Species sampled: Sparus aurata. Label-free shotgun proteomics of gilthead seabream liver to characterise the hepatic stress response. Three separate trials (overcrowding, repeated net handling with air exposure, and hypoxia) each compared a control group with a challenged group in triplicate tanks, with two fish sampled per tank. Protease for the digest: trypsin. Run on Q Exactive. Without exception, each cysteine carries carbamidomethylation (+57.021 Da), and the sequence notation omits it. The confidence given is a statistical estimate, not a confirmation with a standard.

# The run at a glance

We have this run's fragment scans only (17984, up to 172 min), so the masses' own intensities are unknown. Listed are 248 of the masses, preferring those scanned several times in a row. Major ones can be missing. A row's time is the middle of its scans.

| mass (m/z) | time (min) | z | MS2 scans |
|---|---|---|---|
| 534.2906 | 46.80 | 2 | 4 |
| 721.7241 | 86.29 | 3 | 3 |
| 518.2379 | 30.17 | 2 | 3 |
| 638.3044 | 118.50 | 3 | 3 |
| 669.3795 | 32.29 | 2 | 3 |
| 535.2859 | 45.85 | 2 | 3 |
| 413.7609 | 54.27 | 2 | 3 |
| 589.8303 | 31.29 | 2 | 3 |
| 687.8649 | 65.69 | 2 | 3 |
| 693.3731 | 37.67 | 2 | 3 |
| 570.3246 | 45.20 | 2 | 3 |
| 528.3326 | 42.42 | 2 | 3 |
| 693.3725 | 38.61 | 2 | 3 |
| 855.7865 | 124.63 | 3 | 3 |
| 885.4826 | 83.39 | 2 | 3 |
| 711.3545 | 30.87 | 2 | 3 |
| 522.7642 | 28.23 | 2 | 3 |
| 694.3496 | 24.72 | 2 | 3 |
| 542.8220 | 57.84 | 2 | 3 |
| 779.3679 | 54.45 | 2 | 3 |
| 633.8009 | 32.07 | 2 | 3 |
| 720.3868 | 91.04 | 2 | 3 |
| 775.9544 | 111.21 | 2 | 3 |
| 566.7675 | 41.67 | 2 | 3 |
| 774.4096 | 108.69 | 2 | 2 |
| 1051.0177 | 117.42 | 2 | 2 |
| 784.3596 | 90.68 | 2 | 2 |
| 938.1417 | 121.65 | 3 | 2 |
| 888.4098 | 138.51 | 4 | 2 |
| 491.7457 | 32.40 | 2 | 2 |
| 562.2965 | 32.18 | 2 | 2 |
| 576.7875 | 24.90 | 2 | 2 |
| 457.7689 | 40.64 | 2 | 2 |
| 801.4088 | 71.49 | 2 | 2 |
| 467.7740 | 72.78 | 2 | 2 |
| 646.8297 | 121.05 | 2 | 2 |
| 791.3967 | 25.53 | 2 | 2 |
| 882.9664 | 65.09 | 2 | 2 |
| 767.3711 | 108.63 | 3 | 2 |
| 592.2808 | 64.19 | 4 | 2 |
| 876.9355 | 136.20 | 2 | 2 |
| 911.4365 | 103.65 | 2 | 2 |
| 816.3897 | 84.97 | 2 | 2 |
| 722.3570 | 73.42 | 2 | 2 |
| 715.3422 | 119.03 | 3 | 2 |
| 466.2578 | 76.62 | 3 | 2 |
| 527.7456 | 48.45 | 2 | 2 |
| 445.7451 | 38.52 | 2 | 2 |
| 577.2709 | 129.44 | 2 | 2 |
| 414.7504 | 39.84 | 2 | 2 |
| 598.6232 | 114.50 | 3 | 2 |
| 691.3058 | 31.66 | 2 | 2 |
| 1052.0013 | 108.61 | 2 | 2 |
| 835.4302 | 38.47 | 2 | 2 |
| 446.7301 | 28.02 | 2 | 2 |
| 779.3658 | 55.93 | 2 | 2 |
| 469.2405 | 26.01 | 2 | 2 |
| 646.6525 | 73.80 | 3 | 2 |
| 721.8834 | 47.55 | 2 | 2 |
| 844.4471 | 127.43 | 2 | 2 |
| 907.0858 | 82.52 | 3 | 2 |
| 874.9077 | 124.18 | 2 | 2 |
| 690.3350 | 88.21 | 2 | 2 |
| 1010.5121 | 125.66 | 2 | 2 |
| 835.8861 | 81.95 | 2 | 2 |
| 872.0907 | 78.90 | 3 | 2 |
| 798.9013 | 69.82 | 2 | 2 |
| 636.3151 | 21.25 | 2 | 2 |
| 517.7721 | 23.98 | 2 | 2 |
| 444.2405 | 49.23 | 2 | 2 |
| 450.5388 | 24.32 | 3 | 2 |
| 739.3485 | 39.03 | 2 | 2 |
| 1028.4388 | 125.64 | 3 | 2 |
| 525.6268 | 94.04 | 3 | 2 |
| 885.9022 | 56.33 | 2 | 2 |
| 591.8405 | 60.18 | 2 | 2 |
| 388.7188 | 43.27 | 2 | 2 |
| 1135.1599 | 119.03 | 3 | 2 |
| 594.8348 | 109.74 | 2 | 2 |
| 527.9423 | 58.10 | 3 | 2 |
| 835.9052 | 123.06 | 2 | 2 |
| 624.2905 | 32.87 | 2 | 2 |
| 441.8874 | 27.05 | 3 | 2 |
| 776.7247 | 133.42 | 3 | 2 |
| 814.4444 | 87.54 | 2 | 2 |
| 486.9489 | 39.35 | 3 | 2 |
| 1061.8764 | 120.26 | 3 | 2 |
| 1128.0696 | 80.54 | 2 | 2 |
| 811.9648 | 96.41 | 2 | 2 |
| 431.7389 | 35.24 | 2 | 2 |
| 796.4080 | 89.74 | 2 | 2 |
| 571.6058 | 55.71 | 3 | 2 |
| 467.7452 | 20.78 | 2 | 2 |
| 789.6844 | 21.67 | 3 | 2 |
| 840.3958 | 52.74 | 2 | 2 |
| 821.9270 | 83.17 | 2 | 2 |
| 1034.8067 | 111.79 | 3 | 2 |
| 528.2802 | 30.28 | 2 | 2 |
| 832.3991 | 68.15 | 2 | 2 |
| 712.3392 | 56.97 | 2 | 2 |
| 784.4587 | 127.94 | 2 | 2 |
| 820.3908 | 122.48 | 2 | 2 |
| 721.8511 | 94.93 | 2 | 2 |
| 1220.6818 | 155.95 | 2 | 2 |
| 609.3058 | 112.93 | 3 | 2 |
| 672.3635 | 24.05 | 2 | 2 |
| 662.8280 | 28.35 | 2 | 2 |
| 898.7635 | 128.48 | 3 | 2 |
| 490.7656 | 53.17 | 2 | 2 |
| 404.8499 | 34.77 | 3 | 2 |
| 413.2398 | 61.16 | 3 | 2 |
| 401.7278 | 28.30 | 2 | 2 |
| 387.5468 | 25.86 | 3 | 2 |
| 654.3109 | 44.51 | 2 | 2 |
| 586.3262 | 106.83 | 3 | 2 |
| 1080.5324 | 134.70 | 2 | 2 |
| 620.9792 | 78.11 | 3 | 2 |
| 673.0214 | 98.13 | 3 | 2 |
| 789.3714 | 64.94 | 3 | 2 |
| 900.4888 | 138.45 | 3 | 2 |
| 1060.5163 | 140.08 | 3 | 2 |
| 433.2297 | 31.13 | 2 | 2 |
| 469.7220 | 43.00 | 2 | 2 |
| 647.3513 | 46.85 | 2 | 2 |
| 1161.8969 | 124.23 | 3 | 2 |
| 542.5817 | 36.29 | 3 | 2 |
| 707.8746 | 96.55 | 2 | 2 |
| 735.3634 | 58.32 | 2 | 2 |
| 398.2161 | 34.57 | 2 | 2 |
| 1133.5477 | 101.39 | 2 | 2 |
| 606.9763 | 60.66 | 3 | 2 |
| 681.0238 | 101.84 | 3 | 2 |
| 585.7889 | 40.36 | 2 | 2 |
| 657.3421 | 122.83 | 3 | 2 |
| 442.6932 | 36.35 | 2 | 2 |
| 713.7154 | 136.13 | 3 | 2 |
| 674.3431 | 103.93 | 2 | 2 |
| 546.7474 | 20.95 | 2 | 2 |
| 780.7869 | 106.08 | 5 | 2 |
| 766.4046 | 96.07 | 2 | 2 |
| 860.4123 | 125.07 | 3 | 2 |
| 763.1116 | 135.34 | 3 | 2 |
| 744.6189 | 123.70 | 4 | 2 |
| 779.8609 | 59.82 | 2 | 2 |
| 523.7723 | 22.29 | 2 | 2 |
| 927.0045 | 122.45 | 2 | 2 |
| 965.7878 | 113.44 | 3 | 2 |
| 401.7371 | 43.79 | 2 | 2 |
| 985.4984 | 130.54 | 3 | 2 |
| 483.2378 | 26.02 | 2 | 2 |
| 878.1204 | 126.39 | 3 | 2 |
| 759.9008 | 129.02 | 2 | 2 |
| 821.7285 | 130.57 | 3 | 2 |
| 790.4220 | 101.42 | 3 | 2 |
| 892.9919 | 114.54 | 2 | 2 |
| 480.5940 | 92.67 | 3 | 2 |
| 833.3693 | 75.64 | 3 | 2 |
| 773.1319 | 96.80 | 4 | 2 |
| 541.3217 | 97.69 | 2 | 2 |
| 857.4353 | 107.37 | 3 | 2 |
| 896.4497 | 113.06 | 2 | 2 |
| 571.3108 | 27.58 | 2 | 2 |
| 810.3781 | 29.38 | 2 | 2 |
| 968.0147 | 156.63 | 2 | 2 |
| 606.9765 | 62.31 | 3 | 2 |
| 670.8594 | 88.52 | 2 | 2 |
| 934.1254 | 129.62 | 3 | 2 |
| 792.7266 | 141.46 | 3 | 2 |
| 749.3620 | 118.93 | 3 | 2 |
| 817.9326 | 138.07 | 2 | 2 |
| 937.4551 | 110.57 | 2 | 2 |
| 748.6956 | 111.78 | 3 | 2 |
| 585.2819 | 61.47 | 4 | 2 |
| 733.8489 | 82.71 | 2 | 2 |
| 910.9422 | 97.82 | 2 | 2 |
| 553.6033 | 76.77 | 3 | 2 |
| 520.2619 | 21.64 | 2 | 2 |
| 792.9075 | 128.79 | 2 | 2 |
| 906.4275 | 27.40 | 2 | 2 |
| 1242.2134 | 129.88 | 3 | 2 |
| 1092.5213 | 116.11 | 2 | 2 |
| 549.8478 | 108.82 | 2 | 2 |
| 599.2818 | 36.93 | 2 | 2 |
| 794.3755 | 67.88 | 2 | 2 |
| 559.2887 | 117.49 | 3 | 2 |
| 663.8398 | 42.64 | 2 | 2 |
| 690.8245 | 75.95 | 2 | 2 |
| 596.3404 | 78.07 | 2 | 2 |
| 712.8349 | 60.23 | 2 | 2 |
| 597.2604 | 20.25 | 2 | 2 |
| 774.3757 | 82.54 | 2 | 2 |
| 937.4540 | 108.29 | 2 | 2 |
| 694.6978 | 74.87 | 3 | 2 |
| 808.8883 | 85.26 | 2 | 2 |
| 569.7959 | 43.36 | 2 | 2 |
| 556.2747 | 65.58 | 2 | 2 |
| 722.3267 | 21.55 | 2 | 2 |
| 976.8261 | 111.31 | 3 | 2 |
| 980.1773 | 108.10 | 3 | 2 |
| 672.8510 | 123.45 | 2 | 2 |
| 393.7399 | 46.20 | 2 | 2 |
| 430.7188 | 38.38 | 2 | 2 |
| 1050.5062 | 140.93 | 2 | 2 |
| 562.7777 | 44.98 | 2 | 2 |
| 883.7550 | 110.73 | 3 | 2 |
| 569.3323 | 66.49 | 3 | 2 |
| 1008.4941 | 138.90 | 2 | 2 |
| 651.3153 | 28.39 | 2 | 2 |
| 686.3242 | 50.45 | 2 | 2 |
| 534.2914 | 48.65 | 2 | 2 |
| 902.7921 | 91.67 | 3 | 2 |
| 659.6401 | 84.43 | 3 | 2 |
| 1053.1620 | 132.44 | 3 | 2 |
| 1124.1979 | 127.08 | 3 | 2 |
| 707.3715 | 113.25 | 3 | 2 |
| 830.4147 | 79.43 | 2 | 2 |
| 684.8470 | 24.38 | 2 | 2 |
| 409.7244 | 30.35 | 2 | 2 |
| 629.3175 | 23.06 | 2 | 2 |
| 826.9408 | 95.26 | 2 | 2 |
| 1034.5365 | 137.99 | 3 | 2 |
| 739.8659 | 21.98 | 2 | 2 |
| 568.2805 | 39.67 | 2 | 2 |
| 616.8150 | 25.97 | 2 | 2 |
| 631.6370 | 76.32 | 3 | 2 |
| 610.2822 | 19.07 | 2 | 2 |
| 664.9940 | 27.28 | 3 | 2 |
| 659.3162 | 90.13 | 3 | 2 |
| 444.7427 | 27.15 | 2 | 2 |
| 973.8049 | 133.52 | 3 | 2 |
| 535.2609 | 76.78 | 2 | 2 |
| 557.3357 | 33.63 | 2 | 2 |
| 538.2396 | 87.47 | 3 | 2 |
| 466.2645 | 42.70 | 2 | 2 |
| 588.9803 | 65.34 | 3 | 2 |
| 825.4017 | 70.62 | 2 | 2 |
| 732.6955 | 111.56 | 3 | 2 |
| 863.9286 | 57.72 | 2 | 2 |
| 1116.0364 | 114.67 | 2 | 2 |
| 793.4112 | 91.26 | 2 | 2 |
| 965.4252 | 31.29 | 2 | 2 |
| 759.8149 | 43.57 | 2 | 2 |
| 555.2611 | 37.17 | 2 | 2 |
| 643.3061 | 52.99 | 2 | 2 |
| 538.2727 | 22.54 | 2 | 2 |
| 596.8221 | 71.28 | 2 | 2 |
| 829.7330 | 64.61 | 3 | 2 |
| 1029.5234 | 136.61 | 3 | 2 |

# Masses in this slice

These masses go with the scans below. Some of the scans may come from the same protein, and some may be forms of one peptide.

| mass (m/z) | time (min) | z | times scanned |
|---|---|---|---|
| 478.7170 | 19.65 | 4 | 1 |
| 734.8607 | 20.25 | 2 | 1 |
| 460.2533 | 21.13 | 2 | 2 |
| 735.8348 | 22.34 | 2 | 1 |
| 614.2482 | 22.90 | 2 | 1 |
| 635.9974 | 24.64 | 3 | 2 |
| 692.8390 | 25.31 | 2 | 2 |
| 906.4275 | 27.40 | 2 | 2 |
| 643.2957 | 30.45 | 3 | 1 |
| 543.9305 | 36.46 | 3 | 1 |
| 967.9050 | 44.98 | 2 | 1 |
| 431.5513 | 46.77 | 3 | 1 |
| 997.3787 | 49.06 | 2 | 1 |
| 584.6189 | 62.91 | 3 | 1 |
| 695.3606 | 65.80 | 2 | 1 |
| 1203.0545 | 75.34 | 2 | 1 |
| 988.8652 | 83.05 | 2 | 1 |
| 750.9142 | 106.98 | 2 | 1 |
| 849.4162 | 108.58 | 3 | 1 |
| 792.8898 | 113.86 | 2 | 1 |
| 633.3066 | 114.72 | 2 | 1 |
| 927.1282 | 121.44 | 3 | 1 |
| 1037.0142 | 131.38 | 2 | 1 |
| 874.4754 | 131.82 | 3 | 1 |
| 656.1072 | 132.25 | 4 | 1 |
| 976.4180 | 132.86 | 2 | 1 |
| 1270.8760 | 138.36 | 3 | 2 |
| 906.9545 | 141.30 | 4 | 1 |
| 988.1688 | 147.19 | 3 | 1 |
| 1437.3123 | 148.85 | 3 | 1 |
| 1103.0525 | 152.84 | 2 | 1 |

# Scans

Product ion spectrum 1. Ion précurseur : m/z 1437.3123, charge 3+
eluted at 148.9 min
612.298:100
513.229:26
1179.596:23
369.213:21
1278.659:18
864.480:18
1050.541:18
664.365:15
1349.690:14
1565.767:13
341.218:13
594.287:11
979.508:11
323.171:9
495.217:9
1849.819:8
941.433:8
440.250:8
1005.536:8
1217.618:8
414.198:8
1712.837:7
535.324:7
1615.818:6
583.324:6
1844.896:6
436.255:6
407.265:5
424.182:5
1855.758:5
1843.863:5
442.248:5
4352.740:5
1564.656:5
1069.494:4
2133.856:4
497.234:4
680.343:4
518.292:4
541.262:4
Candidate: AGDPTAVPPQLFNEDQYCGNYEMFSEAVEADTVEQFLK (prob. 90%)
Source protein: SH3 domain-binding glutamic acid-rich-like protein 3 (SH3BGRL3, A0A671UPA4)
Peak annotations: int. PPQ = 323.171, int. PTAV = 369.213, y3 = 407.265, b5-H2O = 424.182, int. PPQL = 436.255, b6-H2O = 495.217, b6 = 513.229, y4-NH3 = 518.292, y4 = 535.324, int. PPQLF = 583.324, b7-H2O = 594.287, b7 = 612.298, y5 = 664.365, y7 = 864.480, y8 = 979.508, y9 = 1050.541, y10 = 1179.596, y11 = 1278.659, y12 = 1349.690, y14 = 1565.767, y15 = 1712.837, b17 = 1843.863, y31^2 = 1849.819

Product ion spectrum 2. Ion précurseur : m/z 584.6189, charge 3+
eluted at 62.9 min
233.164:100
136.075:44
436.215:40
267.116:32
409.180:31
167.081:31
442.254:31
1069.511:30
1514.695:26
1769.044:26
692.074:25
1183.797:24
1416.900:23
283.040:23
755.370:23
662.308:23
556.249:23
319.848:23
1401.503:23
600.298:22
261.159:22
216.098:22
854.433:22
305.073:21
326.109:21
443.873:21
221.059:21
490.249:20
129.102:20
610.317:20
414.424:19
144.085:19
Candidate: FLQMYSQVHQDVEK (prob. 90%)
Source protein: B box-type domain-containing protein (A0A671UPJ7)
Peak annotations: y1-H2O = 129.102, immonium Y = 136.075, a2 = 233.164, b2 = 261.159, y4 = 490.249, y5-H2O = 600.298, y6 = 755.370, y7 = 854.433

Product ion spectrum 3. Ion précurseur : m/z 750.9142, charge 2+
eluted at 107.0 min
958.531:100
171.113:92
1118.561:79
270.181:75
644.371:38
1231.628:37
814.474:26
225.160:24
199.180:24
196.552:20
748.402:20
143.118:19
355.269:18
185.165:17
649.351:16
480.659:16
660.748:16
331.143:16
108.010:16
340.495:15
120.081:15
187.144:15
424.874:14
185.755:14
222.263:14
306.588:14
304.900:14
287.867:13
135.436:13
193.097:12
Candidate: VAVICGSGLGLLADR (prob. 90%)
Source protein: Purine nucleoside phosphorylase (pnp4b, A0A671UJG9)
Peak annotations: a2 = 143.118, b2 = 171.113, b3 = 270.181, int. ICG = 331.143, y6 = 644.371, y8 = 814.474, y10 = 958.531, y11 = 1118.561

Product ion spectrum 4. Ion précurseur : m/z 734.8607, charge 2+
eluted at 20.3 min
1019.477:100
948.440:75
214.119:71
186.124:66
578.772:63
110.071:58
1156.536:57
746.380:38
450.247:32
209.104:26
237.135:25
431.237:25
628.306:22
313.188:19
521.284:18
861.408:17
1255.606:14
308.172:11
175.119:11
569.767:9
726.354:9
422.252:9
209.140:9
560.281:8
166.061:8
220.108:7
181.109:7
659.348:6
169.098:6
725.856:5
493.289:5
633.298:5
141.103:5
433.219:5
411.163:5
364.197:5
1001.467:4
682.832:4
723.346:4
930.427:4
Candidate: NVVHASDSVEGAQR (prob. 99%)
Source protein: Nucleoside diphosphate kinase (NME4, A0A671W9T0)
Peak annotations: immonium H = 110.071, y1 = 175.119, int. HA-CO = 181.109, a2 = 186.124, int. HA = 209.104, int. VH-CO = 209.140, b2 = 214.119, int. VH = 237.135, int. VHA = 308.172, b3 = 313.188, int. HASD = 411.163, a4 = 422.252, y4 = 431.237, b4-NH3 = 433.219, b4 = 450.247, a5 = 493.289, b5 = 521.284, y5 = 560.281, y11-H2O^2 = 569.767, y11^2 = 578.772, y12^2 = 628.306, y6 = 659.348, b7 = 723.346, p-H2O^2 = 725.856, p-NH3^2 = 726.354, y7 = 746.380, y8 = 861.408, y9-H2O = 930.427, y9 = 948.440, y10-H2O = 1001.467, y10 = 1019.477, y11 = 1156.536, y12 = 1255.606

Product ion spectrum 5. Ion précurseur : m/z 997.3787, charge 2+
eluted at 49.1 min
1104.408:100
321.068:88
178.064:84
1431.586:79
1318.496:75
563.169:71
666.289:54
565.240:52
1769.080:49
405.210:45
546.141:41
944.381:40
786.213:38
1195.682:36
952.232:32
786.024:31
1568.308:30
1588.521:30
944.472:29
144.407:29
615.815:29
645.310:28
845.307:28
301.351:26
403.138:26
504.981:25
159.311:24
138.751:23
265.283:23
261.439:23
Candidate: CCNQLDVCYDTCGSNK (prob. 99%)
Source protein: Group XIIB secretory phospholipase A2-like protein (PLA2G12B, A0A023I9C8)
Peak annotations: b2 = 321.068, int. CNQ = 403.138, y4 = 405.210, b4-NH3 = 546.141, b4 = 563.169, y5 = 565.240, y6 = 666.289, y8 = 944.381, y9 = 1104.408, y11 = 1318.496, y12 = 1431.586

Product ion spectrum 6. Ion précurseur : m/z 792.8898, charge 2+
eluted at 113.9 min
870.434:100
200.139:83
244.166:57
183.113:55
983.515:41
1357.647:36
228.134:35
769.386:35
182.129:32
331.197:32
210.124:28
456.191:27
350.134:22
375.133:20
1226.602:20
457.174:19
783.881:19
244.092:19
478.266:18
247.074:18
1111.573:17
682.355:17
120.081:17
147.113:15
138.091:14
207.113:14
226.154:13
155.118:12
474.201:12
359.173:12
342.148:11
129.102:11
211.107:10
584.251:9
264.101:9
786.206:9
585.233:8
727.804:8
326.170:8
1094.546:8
Candidate: QVMDQITSGFFSPK (prob. 99%)
Source protein: Alpha-1,4 glucan phosphorylase (PYGL, A0A671WEA0)
Peak annotations: immonium F = 120.081, y1-H2O = 129.102, y1 = 147.113, a2 = 200.139, b2-H2O = 210.124, b2-NH3 = 211.107, y2-H2O = 226.154, b2 = 228.134, int. DQ = 244.092, y2 = 244.166, int. MD = 247.074, y3 = 331.197, b3-NH3 = 342.148, b3 = 359.173, int. MDQ = 375.133, b4-H2O = 456.191, b4-NH3 = 457.174, b4 = 474.201, y4 = 478.266, b5-H2O = 584.251, b5-NH3 = 585.233, y6 = 682.355, y7 = 769.386, p-H2O^2 = 783.881, y8 = 870.434, y9 = 983.515, y10-NH3 = 1094.546, y10 = 1111.573, y11 = 1226.602, y12 = 1357.647

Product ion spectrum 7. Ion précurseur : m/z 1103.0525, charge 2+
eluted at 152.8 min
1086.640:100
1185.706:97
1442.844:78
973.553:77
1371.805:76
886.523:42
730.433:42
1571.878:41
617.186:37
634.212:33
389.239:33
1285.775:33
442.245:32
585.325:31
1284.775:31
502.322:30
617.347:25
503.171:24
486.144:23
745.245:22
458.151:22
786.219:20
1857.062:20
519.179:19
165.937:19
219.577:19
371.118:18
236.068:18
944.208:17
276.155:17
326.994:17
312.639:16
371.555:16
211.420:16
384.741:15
Candidate: DGSENMEASVVLSGVLDILEK (prob. 99%)
Source protein: Anion exchange protein (SLC4A1, A0A671YQ03)
Peak annotations: y2 = 276.155, b4-H2O = 371.118, y3 = 389.239, b5-NH3 = 486.144, y4 = 502.322, b5 = 503.171, b6-NH3 = 617.186, y5 = 617.347, b6 = 634.212, y6 = 730.433, b7-H2O = 745.245, y8 = 886.523, y9 = 973.553, y10 = 1086.640, y11 = 1185.706, y12 = 1284.775, y12+i = 1285.775, y13 = 1371.805, y14 = 1442.844, y15 = 1571.878

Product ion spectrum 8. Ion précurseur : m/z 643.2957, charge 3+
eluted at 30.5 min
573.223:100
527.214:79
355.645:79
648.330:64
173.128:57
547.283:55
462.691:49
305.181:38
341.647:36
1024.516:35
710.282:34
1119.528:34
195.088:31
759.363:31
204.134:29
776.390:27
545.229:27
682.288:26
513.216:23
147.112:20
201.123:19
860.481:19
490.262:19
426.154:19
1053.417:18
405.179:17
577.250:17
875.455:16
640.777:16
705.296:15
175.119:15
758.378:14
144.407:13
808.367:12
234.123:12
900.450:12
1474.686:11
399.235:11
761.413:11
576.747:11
Candidate: HGCAFHVDEVQTGGGATGK (prob. 99%)
Source protein: 4-aminobutyrate aminotransferase, mitochondrial (ABAT, A0A671UYV3)
Peak annotations: y1 = 147.112, b2 = 195.088, y2 = 204.134, y3 = 305.181, b6^2 = 355.645, b7^2 = 405.179, b4 = 426.154, b8^2 = 462.691, y6 = 490.262, b9^2 = 527.214, a5 = 545.229, y7 = 547.283, b5 = 573.223, b10^2 = 576.747, b11^2 = 640.777, y8 = 648.330, b12-H2O^2 = 682.288, b6 = 710.282, y9-H2O = 758.378, y9-NH3 = 759.363, y9 = 776.390, y10 = 875.455, b9 = 1053.417, y12 = 1119.528

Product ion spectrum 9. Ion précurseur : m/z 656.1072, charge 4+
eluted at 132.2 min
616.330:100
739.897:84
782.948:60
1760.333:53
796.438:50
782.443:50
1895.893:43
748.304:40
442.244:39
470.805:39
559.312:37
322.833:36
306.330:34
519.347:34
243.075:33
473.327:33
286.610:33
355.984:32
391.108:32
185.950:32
Candidate: FRPFPLVLGHEGAGIVESVGPDVTK (prob. 60%)
Source protein: Alcohol dehydrogenase 5-like (LOC115569221, A0A671YHK2), if the peptide is right
Peak annotations: y5 = 559.312, y6 = 616.330, b14^2 = 739.897, b15^2 = 796.438

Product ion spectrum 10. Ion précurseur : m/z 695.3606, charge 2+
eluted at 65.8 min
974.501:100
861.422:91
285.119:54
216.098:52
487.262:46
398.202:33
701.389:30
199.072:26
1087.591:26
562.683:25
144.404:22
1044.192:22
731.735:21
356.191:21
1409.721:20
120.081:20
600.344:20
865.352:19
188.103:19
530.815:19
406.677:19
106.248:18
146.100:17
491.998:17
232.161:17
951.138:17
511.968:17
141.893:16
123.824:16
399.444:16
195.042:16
Candidate: NTSIICTIGPASR (prob. 99%)
Source protein: Pyruvate kinase (PKLR, A0A671X2A5)
Peak annotations: a2 = 188.103, b2-NH3 = 199.072, b2 = 216.098, b3-H2O = 285.119, b4-H2O = 398.202, y5 = 487.262, y6 = 600.344, y7 = 701.389, y8 = 861.422, y9 = 974.501, y10 = 1087.591

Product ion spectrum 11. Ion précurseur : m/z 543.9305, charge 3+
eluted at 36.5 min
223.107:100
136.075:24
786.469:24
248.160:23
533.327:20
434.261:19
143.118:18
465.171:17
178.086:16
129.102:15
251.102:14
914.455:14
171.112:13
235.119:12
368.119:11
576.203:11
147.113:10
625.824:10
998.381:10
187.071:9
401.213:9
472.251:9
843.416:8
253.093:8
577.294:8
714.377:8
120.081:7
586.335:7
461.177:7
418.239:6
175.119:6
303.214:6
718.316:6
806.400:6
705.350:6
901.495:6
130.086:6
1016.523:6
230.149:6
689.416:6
Candidate: SYEPHDDPGVVSVTK (prob. 99%)
Source protein: Transaldolase (TALDO1, A0A671TRA6)
Peak annotations: y1-H2O = 129.102, y1-NH3 = 130.086, immonium Y = 136.075, y1 = 147.113, a2 = 223.107, y2-H2O = 230.149, int. PH = 235.119, y2 = 248.160, b2 = 251.102, int. HD = 253.093, int. HDD = 368.119, y4 = 434.261, int. PHDD = 465.171, y5 = 533.327, y11^2 = 577.294, y12^2 = 625.824, y7 = 689.416, y8 = 786.469, y9 = 901.495, b9 = 998.381, y10 = 1016.523

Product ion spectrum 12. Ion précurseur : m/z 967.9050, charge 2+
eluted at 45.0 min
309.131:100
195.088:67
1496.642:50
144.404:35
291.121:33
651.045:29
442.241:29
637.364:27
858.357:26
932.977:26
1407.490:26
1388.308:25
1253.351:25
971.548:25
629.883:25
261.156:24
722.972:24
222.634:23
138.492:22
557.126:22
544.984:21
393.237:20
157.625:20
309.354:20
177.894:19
Candidate: GHNMPSDEDVSTCMINK (prob. 60%)
Source protein: 4-aminobutyrate aminotransferase, mitochondrial (ABAT, A0A671UYV3), if the peptide is right
Peak annotations: b2 = 195.088, y2 = 261.156, b3-H2O = 291.121, b3 = 309.131

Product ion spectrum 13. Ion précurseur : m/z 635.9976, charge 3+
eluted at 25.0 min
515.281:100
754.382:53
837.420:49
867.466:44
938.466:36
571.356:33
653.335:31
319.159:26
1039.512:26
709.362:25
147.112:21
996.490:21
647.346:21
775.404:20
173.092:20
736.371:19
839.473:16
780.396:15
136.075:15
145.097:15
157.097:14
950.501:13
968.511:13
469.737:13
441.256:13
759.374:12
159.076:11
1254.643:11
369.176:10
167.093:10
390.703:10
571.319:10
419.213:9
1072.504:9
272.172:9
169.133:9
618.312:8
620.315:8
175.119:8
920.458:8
Candidate: GVQRPDTLTTGAGHPVGDK (prob. 99%)
Source protein: Catalase (CAT, M9P0A8)
Peak annotations: y1 = 147.112, b2 = 157.097, int. TG = 159.076, y3 = 319.159, int. PVGD = 369.176, y8^2 = 390.703, y9^2 = 419.213, b4 = 441.256, y10^2 = 469.737, y5 = 515.281, b6 = 653.335, y7 = 709.362, b7-H2O = 736.371, b7 = 754.382, y8 = 780.396, y9 = 837.420, a8 = 839.473, b8 = 867.466, y10-H2O = 920.458, y10 = 938.466, b9-H2O = 950.501, b9 = 968.511, y11 = 1039.512, b13 = 1254.643

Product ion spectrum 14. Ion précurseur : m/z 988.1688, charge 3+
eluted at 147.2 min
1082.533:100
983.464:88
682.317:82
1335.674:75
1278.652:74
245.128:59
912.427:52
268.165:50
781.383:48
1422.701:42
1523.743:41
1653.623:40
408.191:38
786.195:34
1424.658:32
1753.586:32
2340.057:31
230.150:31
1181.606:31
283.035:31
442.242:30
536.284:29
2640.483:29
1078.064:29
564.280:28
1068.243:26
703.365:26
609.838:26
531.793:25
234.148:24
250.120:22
Candidate: TKPFYPGLLQYMTSGPVVAMVWEGYK (prob. 90%)
Source protein: Nucleoside diphosphate kinase (NME4, A0A671W9T0)
Peak annotations: b2 = 230.150, int. PF = 245.128, int. PGL = 268.165, int. PFY = 408.191, int. KPFY = 536.284, y5 = 682.317, y6 = 781.383, y7 = 912.427, y8 = 983.464, y9 = 1082.533, y10 = 1181.606, y11 = 1278.652, y12 = 1335.674, y13 = 1422.701, y14 = 1523.743

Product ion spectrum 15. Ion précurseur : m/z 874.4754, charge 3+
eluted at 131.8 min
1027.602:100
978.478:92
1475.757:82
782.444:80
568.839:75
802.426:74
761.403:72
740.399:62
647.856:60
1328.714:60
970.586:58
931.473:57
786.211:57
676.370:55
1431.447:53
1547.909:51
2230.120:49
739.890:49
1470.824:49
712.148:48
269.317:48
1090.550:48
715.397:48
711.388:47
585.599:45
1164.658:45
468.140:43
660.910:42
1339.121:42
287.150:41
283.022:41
Candidate: FRPFPLVLGHEGAGIVESVGPDVTK (prob. 90%)
Source protein: Alcohol dehydrogenase 5-like (LOC115569221, A0A671YHK2)
Peak annotations: b2-NH3 = 287.150, b13^2 = 711.388, y7 = 715.397, b14^2 = 739.890, b14^2+i = 740.399, y8 = 802.426, y9 = 931.473, b8 = 970.586, b9 = 1027.602, b10 = 1164.658, y14 = 1328.714

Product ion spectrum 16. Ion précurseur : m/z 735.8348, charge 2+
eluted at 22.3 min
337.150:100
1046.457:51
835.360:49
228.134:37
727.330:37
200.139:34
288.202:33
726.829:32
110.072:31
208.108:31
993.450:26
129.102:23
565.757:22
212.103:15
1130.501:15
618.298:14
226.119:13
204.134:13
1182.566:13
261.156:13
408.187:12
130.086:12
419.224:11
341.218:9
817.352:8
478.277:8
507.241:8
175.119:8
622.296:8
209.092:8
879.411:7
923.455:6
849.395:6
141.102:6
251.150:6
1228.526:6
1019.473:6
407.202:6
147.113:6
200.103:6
Candidate: QPQAPNPCATSDGK (prob. 90%)
Source protein: LDL receptor related protein 1 (LRP1, A0A671UYE3)
Peak annotations: y1-H2O = 129.102, y1-NH3 = 130.086, y1 = 147.113, int. QA = 200.103, y2 = 204.134, b2-H2O = 208.108, b2-NH3 = 209.092, int. PN = 212.103, b2 = 226.119, b3-NH3 = 337.150, b4-H2O = 407.202, b4-NH3 = 408.187, y5 = 507.241, b6-H2O = 618.298, p-H2O^2 = 726.829, p-H2O^2+i = 727.330, y8-H2O = 817.352, y8 = 835.360, y10 = 1046.457, y12-NH3 = 1228.526

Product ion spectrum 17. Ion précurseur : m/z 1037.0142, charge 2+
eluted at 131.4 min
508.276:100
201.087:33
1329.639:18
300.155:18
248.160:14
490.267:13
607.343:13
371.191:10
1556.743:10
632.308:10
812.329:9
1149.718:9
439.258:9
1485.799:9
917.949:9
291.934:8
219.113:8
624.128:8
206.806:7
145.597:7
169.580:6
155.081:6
Candidate: AEVAFNLNDVETYVPYTK (prob. 90%)
Source protein: Sodium/potassium-transporting ATPase subunit beta (atp1b1b, A0A671U8D8)
Peak annotations: b2 = 201.087, int. AF = 219.113, y2 = 248.160, b3 = 300.155, b4 = 371.191, y4-H2O = 490.267, y4 = 508.276, y5 = 607.343, b6 = 632.308

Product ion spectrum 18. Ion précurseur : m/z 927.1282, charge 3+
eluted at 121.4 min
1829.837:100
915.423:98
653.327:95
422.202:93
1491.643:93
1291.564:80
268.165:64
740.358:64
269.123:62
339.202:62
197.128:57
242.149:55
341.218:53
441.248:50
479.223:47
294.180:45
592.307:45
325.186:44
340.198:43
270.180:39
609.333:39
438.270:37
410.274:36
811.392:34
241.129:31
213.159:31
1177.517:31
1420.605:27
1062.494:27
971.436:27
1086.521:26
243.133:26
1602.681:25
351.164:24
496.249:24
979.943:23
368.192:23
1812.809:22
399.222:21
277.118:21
Candidate: GNPVAGIVIEPIQAEGGDNHASPDFFK (prob. 99%)
Source protein: 4-aminobutyrate aminotransferase, mitochondrial (ABAT, A0A671UYV3)
Peak annotations: int. PV = 197.128, int. IV = 213.159, a3 = 241.129, int. IQ = 242.149, int. IE = 243.133, int. PVA = 268.165, b3 = 269.123, int. GIV = 270.180, y2 = 294.180, int. PVAG = 325.186, int. PIQ = 339.202, a4 = 340.198, int. VAGI = 341.218, b4-NH3 = 351.164, b4 = 368.192, b5-NH3 = 422.202, int. PVAGI = 438.270, y3 = 441.248, b6-NH3 = 479.223, b6 = 496.249, b7-NH3 = 592.307, b7 = 609.333, y5 = 653.327, y6 = 740.358, y7 = 811.392, y17^2 = 915.423, y18-NH3^2 = 971.436, y18^2 = 979.943, y9 = 1062.494, y10 = 1177.517, y12 = 1291.564, y13 = 1420.605, y14 = 1491.643, y15-NH3 = 1602.681, y17-NH3 = 1812.809, y17 = 1829.837

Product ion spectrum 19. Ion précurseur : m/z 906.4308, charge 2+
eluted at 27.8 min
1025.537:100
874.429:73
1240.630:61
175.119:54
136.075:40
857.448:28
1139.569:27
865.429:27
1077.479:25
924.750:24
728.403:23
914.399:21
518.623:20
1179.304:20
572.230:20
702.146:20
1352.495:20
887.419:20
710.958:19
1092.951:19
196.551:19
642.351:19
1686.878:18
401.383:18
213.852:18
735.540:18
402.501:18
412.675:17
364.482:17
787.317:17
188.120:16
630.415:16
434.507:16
Candidate: M[Oxidation]MVGHTNPAEAQPGTVR (prob. 50%) or MM[Oxidation]VGHTNPAEAQPGTVR (prob. 40%)
The doubt is over which residue is modified.
Source protein: Nucleoside diphosphate kinase (NME4, A0A671W9T0)
Peak annotations for the leading candidate: y1 = 175.119, b5 = 572.230, y7 = 728.403, b7 = 787.317, y8 = 857.448, p-CH4SO^2 = 874.429, y10 = 1025.537, y11 = 1139.569, y12 = 1240.630

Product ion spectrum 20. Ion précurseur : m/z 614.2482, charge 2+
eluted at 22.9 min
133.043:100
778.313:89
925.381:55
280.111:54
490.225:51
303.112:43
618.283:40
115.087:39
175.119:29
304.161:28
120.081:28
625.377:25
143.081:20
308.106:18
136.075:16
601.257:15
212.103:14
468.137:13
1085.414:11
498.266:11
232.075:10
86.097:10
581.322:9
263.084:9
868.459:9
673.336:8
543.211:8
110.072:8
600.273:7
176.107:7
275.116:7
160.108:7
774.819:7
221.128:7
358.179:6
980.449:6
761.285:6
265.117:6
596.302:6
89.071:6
Candidate: AACFCQGEER (prob. 99%)
Source protein: Group XIIB secretory phospholipase A2-like protein (PLA2G12B, A0A023I9C8)
Peak annotations: a2 = 115.087, immonium F = 120.081, immonium C(cam) = 133.043, b2 = 143.081, y1 = 175.119, int. AC = 232.075, a3 = 275.116, int. CF-CO = 280.111, b3 = 303.112, y2 = 304.161, int. CF = 308.106, int. CFC = 468.137, y4 = 490.225, y8^2 = 543.211, y5-H2O = 600.273, y5-NH3 = 601.257, y5 = 618.283, y6-NH3 = 761.285, y6 = 778.313, y7 = 925.381, y8 = 1085.414

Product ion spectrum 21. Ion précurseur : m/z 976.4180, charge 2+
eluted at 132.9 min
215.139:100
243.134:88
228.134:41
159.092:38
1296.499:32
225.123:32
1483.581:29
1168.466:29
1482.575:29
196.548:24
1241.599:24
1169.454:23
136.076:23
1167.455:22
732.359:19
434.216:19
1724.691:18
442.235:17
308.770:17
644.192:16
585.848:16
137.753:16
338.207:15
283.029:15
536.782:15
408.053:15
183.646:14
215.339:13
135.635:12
Candidate: ELLNWECCDHASTFGL (prob. 90%)
Source protein: Nucleoside diphosphate kinase (NME4, A0A671W9T0)
Peak annotations: immonium W = 159.092, a2 = 215.139, b2-H2O = 225.123, int. LN = 228.134, b2 = 243.134, b3-H2O = 338.207, y10 = 1167.455, y10+i = 1168.466, y11 = 1296.499, y12 = 1482.575, y12+i = 1483.581

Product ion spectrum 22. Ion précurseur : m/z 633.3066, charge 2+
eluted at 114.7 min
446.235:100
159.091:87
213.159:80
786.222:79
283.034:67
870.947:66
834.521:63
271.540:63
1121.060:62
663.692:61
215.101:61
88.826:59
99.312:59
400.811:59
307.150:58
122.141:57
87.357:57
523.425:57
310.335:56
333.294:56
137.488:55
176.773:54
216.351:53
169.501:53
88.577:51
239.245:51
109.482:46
Candidate: no confident match

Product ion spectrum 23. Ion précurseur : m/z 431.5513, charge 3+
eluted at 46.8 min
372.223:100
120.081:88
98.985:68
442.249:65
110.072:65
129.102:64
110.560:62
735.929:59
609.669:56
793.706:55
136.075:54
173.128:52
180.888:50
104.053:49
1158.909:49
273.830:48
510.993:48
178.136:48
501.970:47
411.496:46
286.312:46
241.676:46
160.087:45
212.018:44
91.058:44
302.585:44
Candidate: KKDLSQPDSSTS (prob. 60%)
Source protein: E3 ubiquitin-protein ligase RNF144B (rnf144b, A0A671V7P3), if the peptide is right
Peak annotations: b2^2 = 129.102, b3 = 372.223

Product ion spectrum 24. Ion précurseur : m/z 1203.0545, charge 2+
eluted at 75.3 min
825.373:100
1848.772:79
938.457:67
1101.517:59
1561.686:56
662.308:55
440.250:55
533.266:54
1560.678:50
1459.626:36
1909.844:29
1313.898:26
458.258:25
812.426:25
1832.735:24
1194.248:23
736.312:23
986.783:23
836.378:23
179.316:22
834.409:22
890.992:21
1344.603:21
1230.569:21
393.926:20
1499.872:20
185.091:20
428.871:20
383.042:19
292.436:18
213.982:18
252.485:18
Candidate: VVTTGVCQTDNEYLYETEQR (prob. 99%)
Source protein: Alcohol dehydrogenase 5-like (LOC115569221, A0A671YHK2)
Peak annotations: b5-H2O = 440.250, b5 = 458.258, y4 = 533.266, y5 = 662.308, y6 = 825.373, y7 = 938.457, y8 = 1101.517, y9 = 1230.569, y10 = 1344.603, y11 = 1459.626, y12 = 1560.678, y12+i = 1561.686, y14 = 1848.772

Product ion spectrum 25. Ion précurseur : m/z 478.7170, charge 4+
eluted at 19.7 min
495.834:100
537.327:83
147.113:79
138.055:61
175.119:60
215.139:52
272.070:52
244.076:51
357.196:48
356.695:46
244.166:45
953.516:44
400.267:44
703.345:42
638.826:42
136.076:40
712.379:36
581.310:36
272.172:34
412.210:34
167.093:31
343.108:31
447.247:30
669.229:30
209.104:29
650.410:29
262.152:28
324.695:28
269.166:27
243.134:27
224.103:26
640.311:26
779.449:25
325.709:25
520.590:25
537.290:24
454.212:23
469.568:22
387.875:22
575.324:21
Candidate: QCAM[Oxidation]EDAHSSELHRPK (prob. 99%)
Source protein: Ubiquitin-like modifier-activating enzyme 5 (UBA5, A0A671VZY5)
Peak annotations: y1 = 147.113, int. AH = 209.104, int. EL-CO = 215.139, int. EL = 243.134, y2 = 244.166, y4^2 = 269.166, b2-NH3 = 272.070, y5^2 = 325.709, b3-NH3 = 343.108, y10^3 = 387.875, y3 = 400.267, y4 = 537.327, y10^2 = 581.310, y11^2 = 638.826, y5 = 650.410, y12^2 = 703.345, y6 = 779.449, y8 = 953.516

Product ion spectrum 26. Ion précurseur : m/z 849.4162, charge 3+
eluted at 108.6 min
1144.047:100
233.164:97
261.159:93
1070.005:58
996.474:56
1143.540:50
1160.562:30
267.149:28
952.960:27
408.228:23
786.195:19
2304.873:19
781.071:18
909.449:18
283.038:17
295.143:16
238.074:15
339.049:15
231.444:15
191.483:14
Candidate: IFFFSSTEAAERPEISTAGVCAR (prob. 90%)
Source protein: Epoxide hydrolase 2, cytoplasmic (LOC115577027, A0A671Z0Y3)
Peak annotations: a2 = 233.164, b2 = 261.159, int. FF-CO = 267.149, int. FF = 295.143, b3 = 408.228, y17^2 = 909.449, y18^2 = 952.960, y19^2 = 996.474, y20^2 = 1070.005, y21^2 = 1143.540, y21^2+i = 1144.047, y11 = 1160.562

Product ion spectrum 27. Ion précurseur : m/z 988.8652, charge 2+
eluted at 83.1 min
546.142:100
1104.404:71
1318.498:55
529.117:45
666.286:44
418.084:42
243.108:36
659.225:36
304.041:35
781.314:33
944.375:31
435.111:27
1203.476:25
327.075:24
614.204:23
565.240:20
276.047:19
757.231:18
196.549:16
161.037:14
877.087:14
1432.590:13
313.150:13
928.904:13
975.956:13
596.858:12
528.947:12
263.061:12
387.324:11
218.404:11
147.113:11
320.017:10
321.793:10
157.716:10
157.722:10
Candidate: CCNQ[Ammonia-loss]LDVCYDTCGSNK (prob. 45%) or CCN[Ammonia-loss]QLDVCYDTCGSNK (prob. 30%)
The doubt is over which residue is modified.
Source protein: Group XIIB secretory phospholipase A2-like protein (PLA2G12B, A0A023I9C8), if the peptide is right
Peak annotations for the leading candidate: y1 = 147.113, b3-NH3 = 418.084, b3 = 435.111, b4-NH3 = 529.117, b4 = 546.142, y5 = 565.240, b5 = 659.225, y6 = 666.286, b6-NH3 = 757.231, y7 = 781.314, y8 = 944.375, y9 = 1104.404, y10 = 1203.476, y11 = 1318.498

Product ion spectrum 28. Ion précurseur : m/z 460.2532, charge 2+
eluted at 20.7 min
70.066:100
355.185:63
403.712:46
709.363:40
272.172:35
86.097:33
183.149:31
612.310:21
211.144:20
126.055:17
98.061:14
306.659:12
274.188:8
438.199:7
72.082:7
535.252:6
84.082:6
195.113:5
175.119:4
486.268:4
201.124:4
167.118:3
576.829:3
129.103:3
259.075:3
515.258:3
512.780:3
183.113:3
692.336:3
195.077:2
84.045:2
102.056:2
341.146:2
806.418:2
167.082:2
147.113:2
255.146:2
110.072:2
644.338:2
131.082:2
Candidate: IPPPNEPR (prob. 99%)
Source protein: Alpha-1,4 glucan phosphorylase (PYGL, A0A671WEA0)
Peak annotations: immonium P = 70.066, immonium E-H2O = 84.045, immonium L/I = 86.097, immonium E = 102.056, int. PP-CO = 167.118, y1 = 175.119, a2 = 183.149, int. PP = 195.113, b2 = 211.144, y2-NH3 = 255.146, y2 = 272.172, y5^2 = 306.659, int. PNE = 341.146, y6^2 = 355.185, y7^2 = 403.712, int. PPNE = 438.199, y4 = 515.258, int. PPPNE = 535.252, y5 = 612.310, y6-NH3 = 692.336, y6 = 709.363, y7 = 806.418

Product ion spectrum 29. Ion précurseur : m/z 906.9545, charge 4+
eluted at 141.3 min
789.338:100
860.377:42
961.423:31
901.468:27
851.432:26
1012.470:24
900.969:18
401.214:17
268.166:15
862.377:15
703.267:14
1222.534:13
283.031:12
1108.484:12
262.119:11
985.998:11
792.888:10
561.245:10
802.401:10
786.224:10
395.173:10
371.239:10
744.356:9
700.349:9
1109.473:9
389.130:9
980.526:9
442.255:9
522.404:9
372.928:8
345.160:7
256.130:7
Candidate: DYSAEHPLVPHGLSVVVTSPAVFNFTAPMCPER (prob. 90%)
Source protein: Hydroxyacid-oxoacid transhydrogenase, mitochondrial (ADHFE1, A0A671TVC4)
Peak annotations: int. SPA = 256.130, int. FN = 262.119, int. PAV = 268.166, int. PMC = 389.130, y6^2 = 395.173, y3 = 401.214, y4 = 561.245, b6 = 703.267, y6 = 789.338, b15-H2O^2 = 792.888, b16^2 = 851.432, y7 = 860.377, b17^2 = 900.969, b17^2+i = 901.468, y8 = 961.423, b19-H2O^2 = 985.998, b9 = 1012.470, y9 = 1108.484, y10 = 1222.534

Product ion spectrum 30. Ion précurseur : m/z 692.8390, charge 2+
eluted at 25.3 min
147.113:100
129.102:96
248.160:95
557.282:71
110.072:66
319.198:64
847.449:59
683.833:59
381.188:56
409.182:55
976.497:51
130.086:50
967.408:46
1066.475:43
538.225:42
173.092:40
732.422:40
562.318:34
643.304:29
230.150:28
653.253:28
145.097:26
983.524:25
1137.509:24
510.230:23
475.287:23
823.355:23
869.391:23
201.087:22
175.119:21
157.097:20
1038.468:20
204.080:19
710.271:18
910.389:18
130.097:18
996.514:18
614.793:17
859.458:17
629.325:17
Candidate: VGDHEDGLSGVATK (prob. 99%)
Source protein: Starch-binding domain-containing protein 1 (stbd1, A0A671W389)
Peak annotations: immonium H = 110.072, a2 = 129.102, y1-NH3 = 130.086, int. AT-CO = 145.097, y1 = 147.113, b2 = 157.097, int. AT = 173.092, y2-H2O = 230.150, y2 = 248.160, y3 = 319.198, a4 = 381.188, b4 = 409.182, y5 = 475.287, a5 = 510.230, b5 = 538.225, y11^2 = 557.282, y6 = 562.318, y12^2 = 614.793, y13^2 = 643.304, b6 = 653.253, p-H2O^2 = 683.833, b7 = 710.271, y8 = 732.422, b8 = 823.355, y9 = 847.449, b9 = 910.389, b10 = 967.408, y10 = 976.497, b11 = 1066.475, b12 = 1137.509

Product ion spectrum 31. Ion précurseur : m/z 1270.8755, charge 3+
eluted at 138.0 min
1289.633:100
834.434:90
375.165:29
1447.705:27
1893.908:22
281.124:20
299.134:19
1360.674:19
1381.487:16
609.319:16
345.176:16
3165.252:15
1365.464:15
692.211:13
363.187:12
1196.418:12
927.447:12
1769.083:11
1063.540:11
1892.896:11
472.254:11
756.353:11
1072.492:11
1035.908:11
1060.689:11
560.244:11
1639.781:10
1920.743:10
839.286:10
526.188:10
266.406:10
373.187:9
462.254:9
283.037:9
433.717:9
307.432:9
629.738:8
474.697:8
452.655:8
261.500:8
Candidate: DGPMCMFDNQGGAPNYYPNSFSAPETQPQFVESK (prob. 90%)
Source protein: Catalase (CAT, M9P0A8)
Peak annotations: int. PNS-H2O = 281.124, int. PNS = 299.134, y3-H2O = 345.176, y3 = 363.187, int. PQF = 373.187, int. PNY = 375.165, y4 = 462.254, int. PQFV = 472.254, y5 = 609.319, b6 = 692.211, y7 = 834.434, b7 = 839.286, y9 = 1063.540, b10 = 1196.418, y11 = 1289.633, y12 = 1360.674, b13 = 1381.487, y13 = 1447.705, y17 = 1892.896, y17+i = 1893.908

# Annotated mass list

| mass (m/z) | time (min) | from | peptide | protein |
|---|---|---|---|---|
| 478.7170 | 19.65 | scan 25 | QCAM[Oxidation]EDAHSSELHRPK | UBA5 |
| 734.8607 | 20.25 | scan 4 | NVVHASDSVEGAQR | NME4 |
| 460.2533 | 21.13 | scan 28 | IPPPNEPR | PYGL |
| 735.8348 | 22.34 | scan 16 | QPQAPNPCATSDGK | LRP1 |
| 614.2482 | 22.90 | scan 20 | AACFCQGEER | PLA2G12B |
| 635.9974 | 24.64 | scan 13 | GVQRPDTLTTGAGHPVGDK | CAT |
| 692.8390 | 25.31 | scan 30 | VGDHEDGLSGVATK | stbd1 |
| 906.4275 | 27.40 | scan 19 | M[Oxidation]MVGHTNPAEAQPGTVR (site uncertain) | NME4 |
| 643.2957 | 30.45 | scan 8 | HGCAFHVDEVQTGGGATGK | ABAT |
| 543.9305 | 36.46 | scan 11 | SYEPHDDPGVVSVTK | TALDO1 |
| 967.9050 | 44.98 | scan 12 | GHNMPSDEDVSTCMINK (uncertain) | ABAT, if the peptide is right |
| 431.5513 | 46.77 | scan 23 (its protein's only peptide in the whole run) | KKDLSQPDSSTS (uncertain) | rnf144b, if the peptide is right (rests on one peptide) |
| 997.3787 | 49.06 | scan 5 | CCNQLDVCYDTCGSNK | PLA2G12B |
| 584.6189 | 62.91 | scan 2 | FLQMYSQVHQDVEK | B box-type domain-containing protein (A0A671UPJ7) |
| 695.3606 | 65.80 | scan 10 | NTSIICTIGPASR | PKLR |
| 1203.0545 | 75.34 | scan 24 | VVTTGVCQTDNEYLYETEQR | Alcohol dehydrogenase 5-like (A0A671YHK2) |
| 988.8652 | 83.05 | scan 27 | CCNQ[Ammonia-loss]LDVCYDTCGSNK (only a guess) | PLA2G12B, if the peptide is right |
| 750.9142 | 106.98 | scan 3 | VAVICGSGLGLLADR | pnp4b |
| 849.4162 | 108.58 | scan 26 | IFFFSSTEAAERPEISTAGVCAR | Epoxide hydrolase 2, cytoplasmic (A0A671Z0Y3) |
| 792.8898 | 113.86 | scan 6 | QVMDQITSGFFSPK | PYGL |
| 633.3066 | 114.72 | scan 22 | unlabelled | - |
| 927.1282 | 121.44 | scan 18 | GNPVAGIVIEPIQAEGGDNHASPDFFK | ABAT |
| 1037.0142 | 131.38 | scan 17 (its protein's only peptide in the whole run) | AEVAFNLNDVETYVPYTK | atp1b1b (rests on one peptide) |
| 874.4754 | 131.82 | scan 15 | FRPFPLVLGHEGAGIVESVGPDVTK | Alcohol dehydrogenase 5-like (A0A671YHK2) |
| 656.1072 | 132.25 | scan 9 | FRPFPLVLGHEGAGIVESVGPDVTK (uncertain) | Alcohol dehydrogenase 5-like (A0A671YHK2), if the peptide is right |
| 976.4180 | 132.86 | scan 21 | ELLNWECCDHASTFGL | NME4 |
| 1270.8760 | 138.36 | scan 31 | DGPMCMFDNQGGAPNYYPNSFSAPETQPQFVESK | CAT |
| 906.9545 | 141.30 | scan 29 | DYSAEHPLVPHGLSVVVTSPAVFNFTAPMCPER | ADHFE1 |
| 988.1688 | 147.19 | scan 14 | TKPFYPGLLQYMTSGPVVAMVWEGYK | NME4 |
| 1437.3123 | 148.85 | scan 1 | AGDPTAVPPQLFNEDQYCGNYEMFSEAVEADTVEQFLK | SH3BGRL3 |
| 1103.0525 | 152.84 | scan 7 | DGSENMEASVVLSGVLDILEK | SLC4A1 |

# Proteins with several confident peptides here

- Scans 4, 14, 19 and 21: 4 peptides of Nucleoside diphosphate kinase (NME4, A0A671W9T0). These scans cover residues 97-122, 129-145, 155-168 and 178-193 of its 193 residues.
- Scans 5 and 20: 2 peptides of Group XIIB secretory phospholipase A2-like protein (PLA2G12B, A0A023I9C8). These scans cover residues 129-144 and 200-209 of its 212 residues. Scan 27 may belong here too.
- Scans 6 and 28: 2 peptides of Alpha-1,4 glucan phosphorylase (PYGL, A0A671WEA0). These scans cover residues 739-752 and 833-840 of its 853 residues.
- Scans 8 and 18: 2 peptides of 4-aminobutyrate aminotransferase, mitochondrial (ABAT, A0A671UYV3). These scans cover residues 284-310 and 319-337 of its 512 residues. Scan 12 may belong here too.
- Scans 13 and 31: 2 peptides of Catalase (CAT, M9P0A8). These scans cover residues 20-38 and 389-422 of its 529 residues.
- Scans 15 and 24: 2 peptides of Alcohol dehydrogenase 5-like (LOC115569221, A0A671YHK2). These scans cover residues 72-91 and 94-118 of its 415 residues. Scan 9 may belong here too.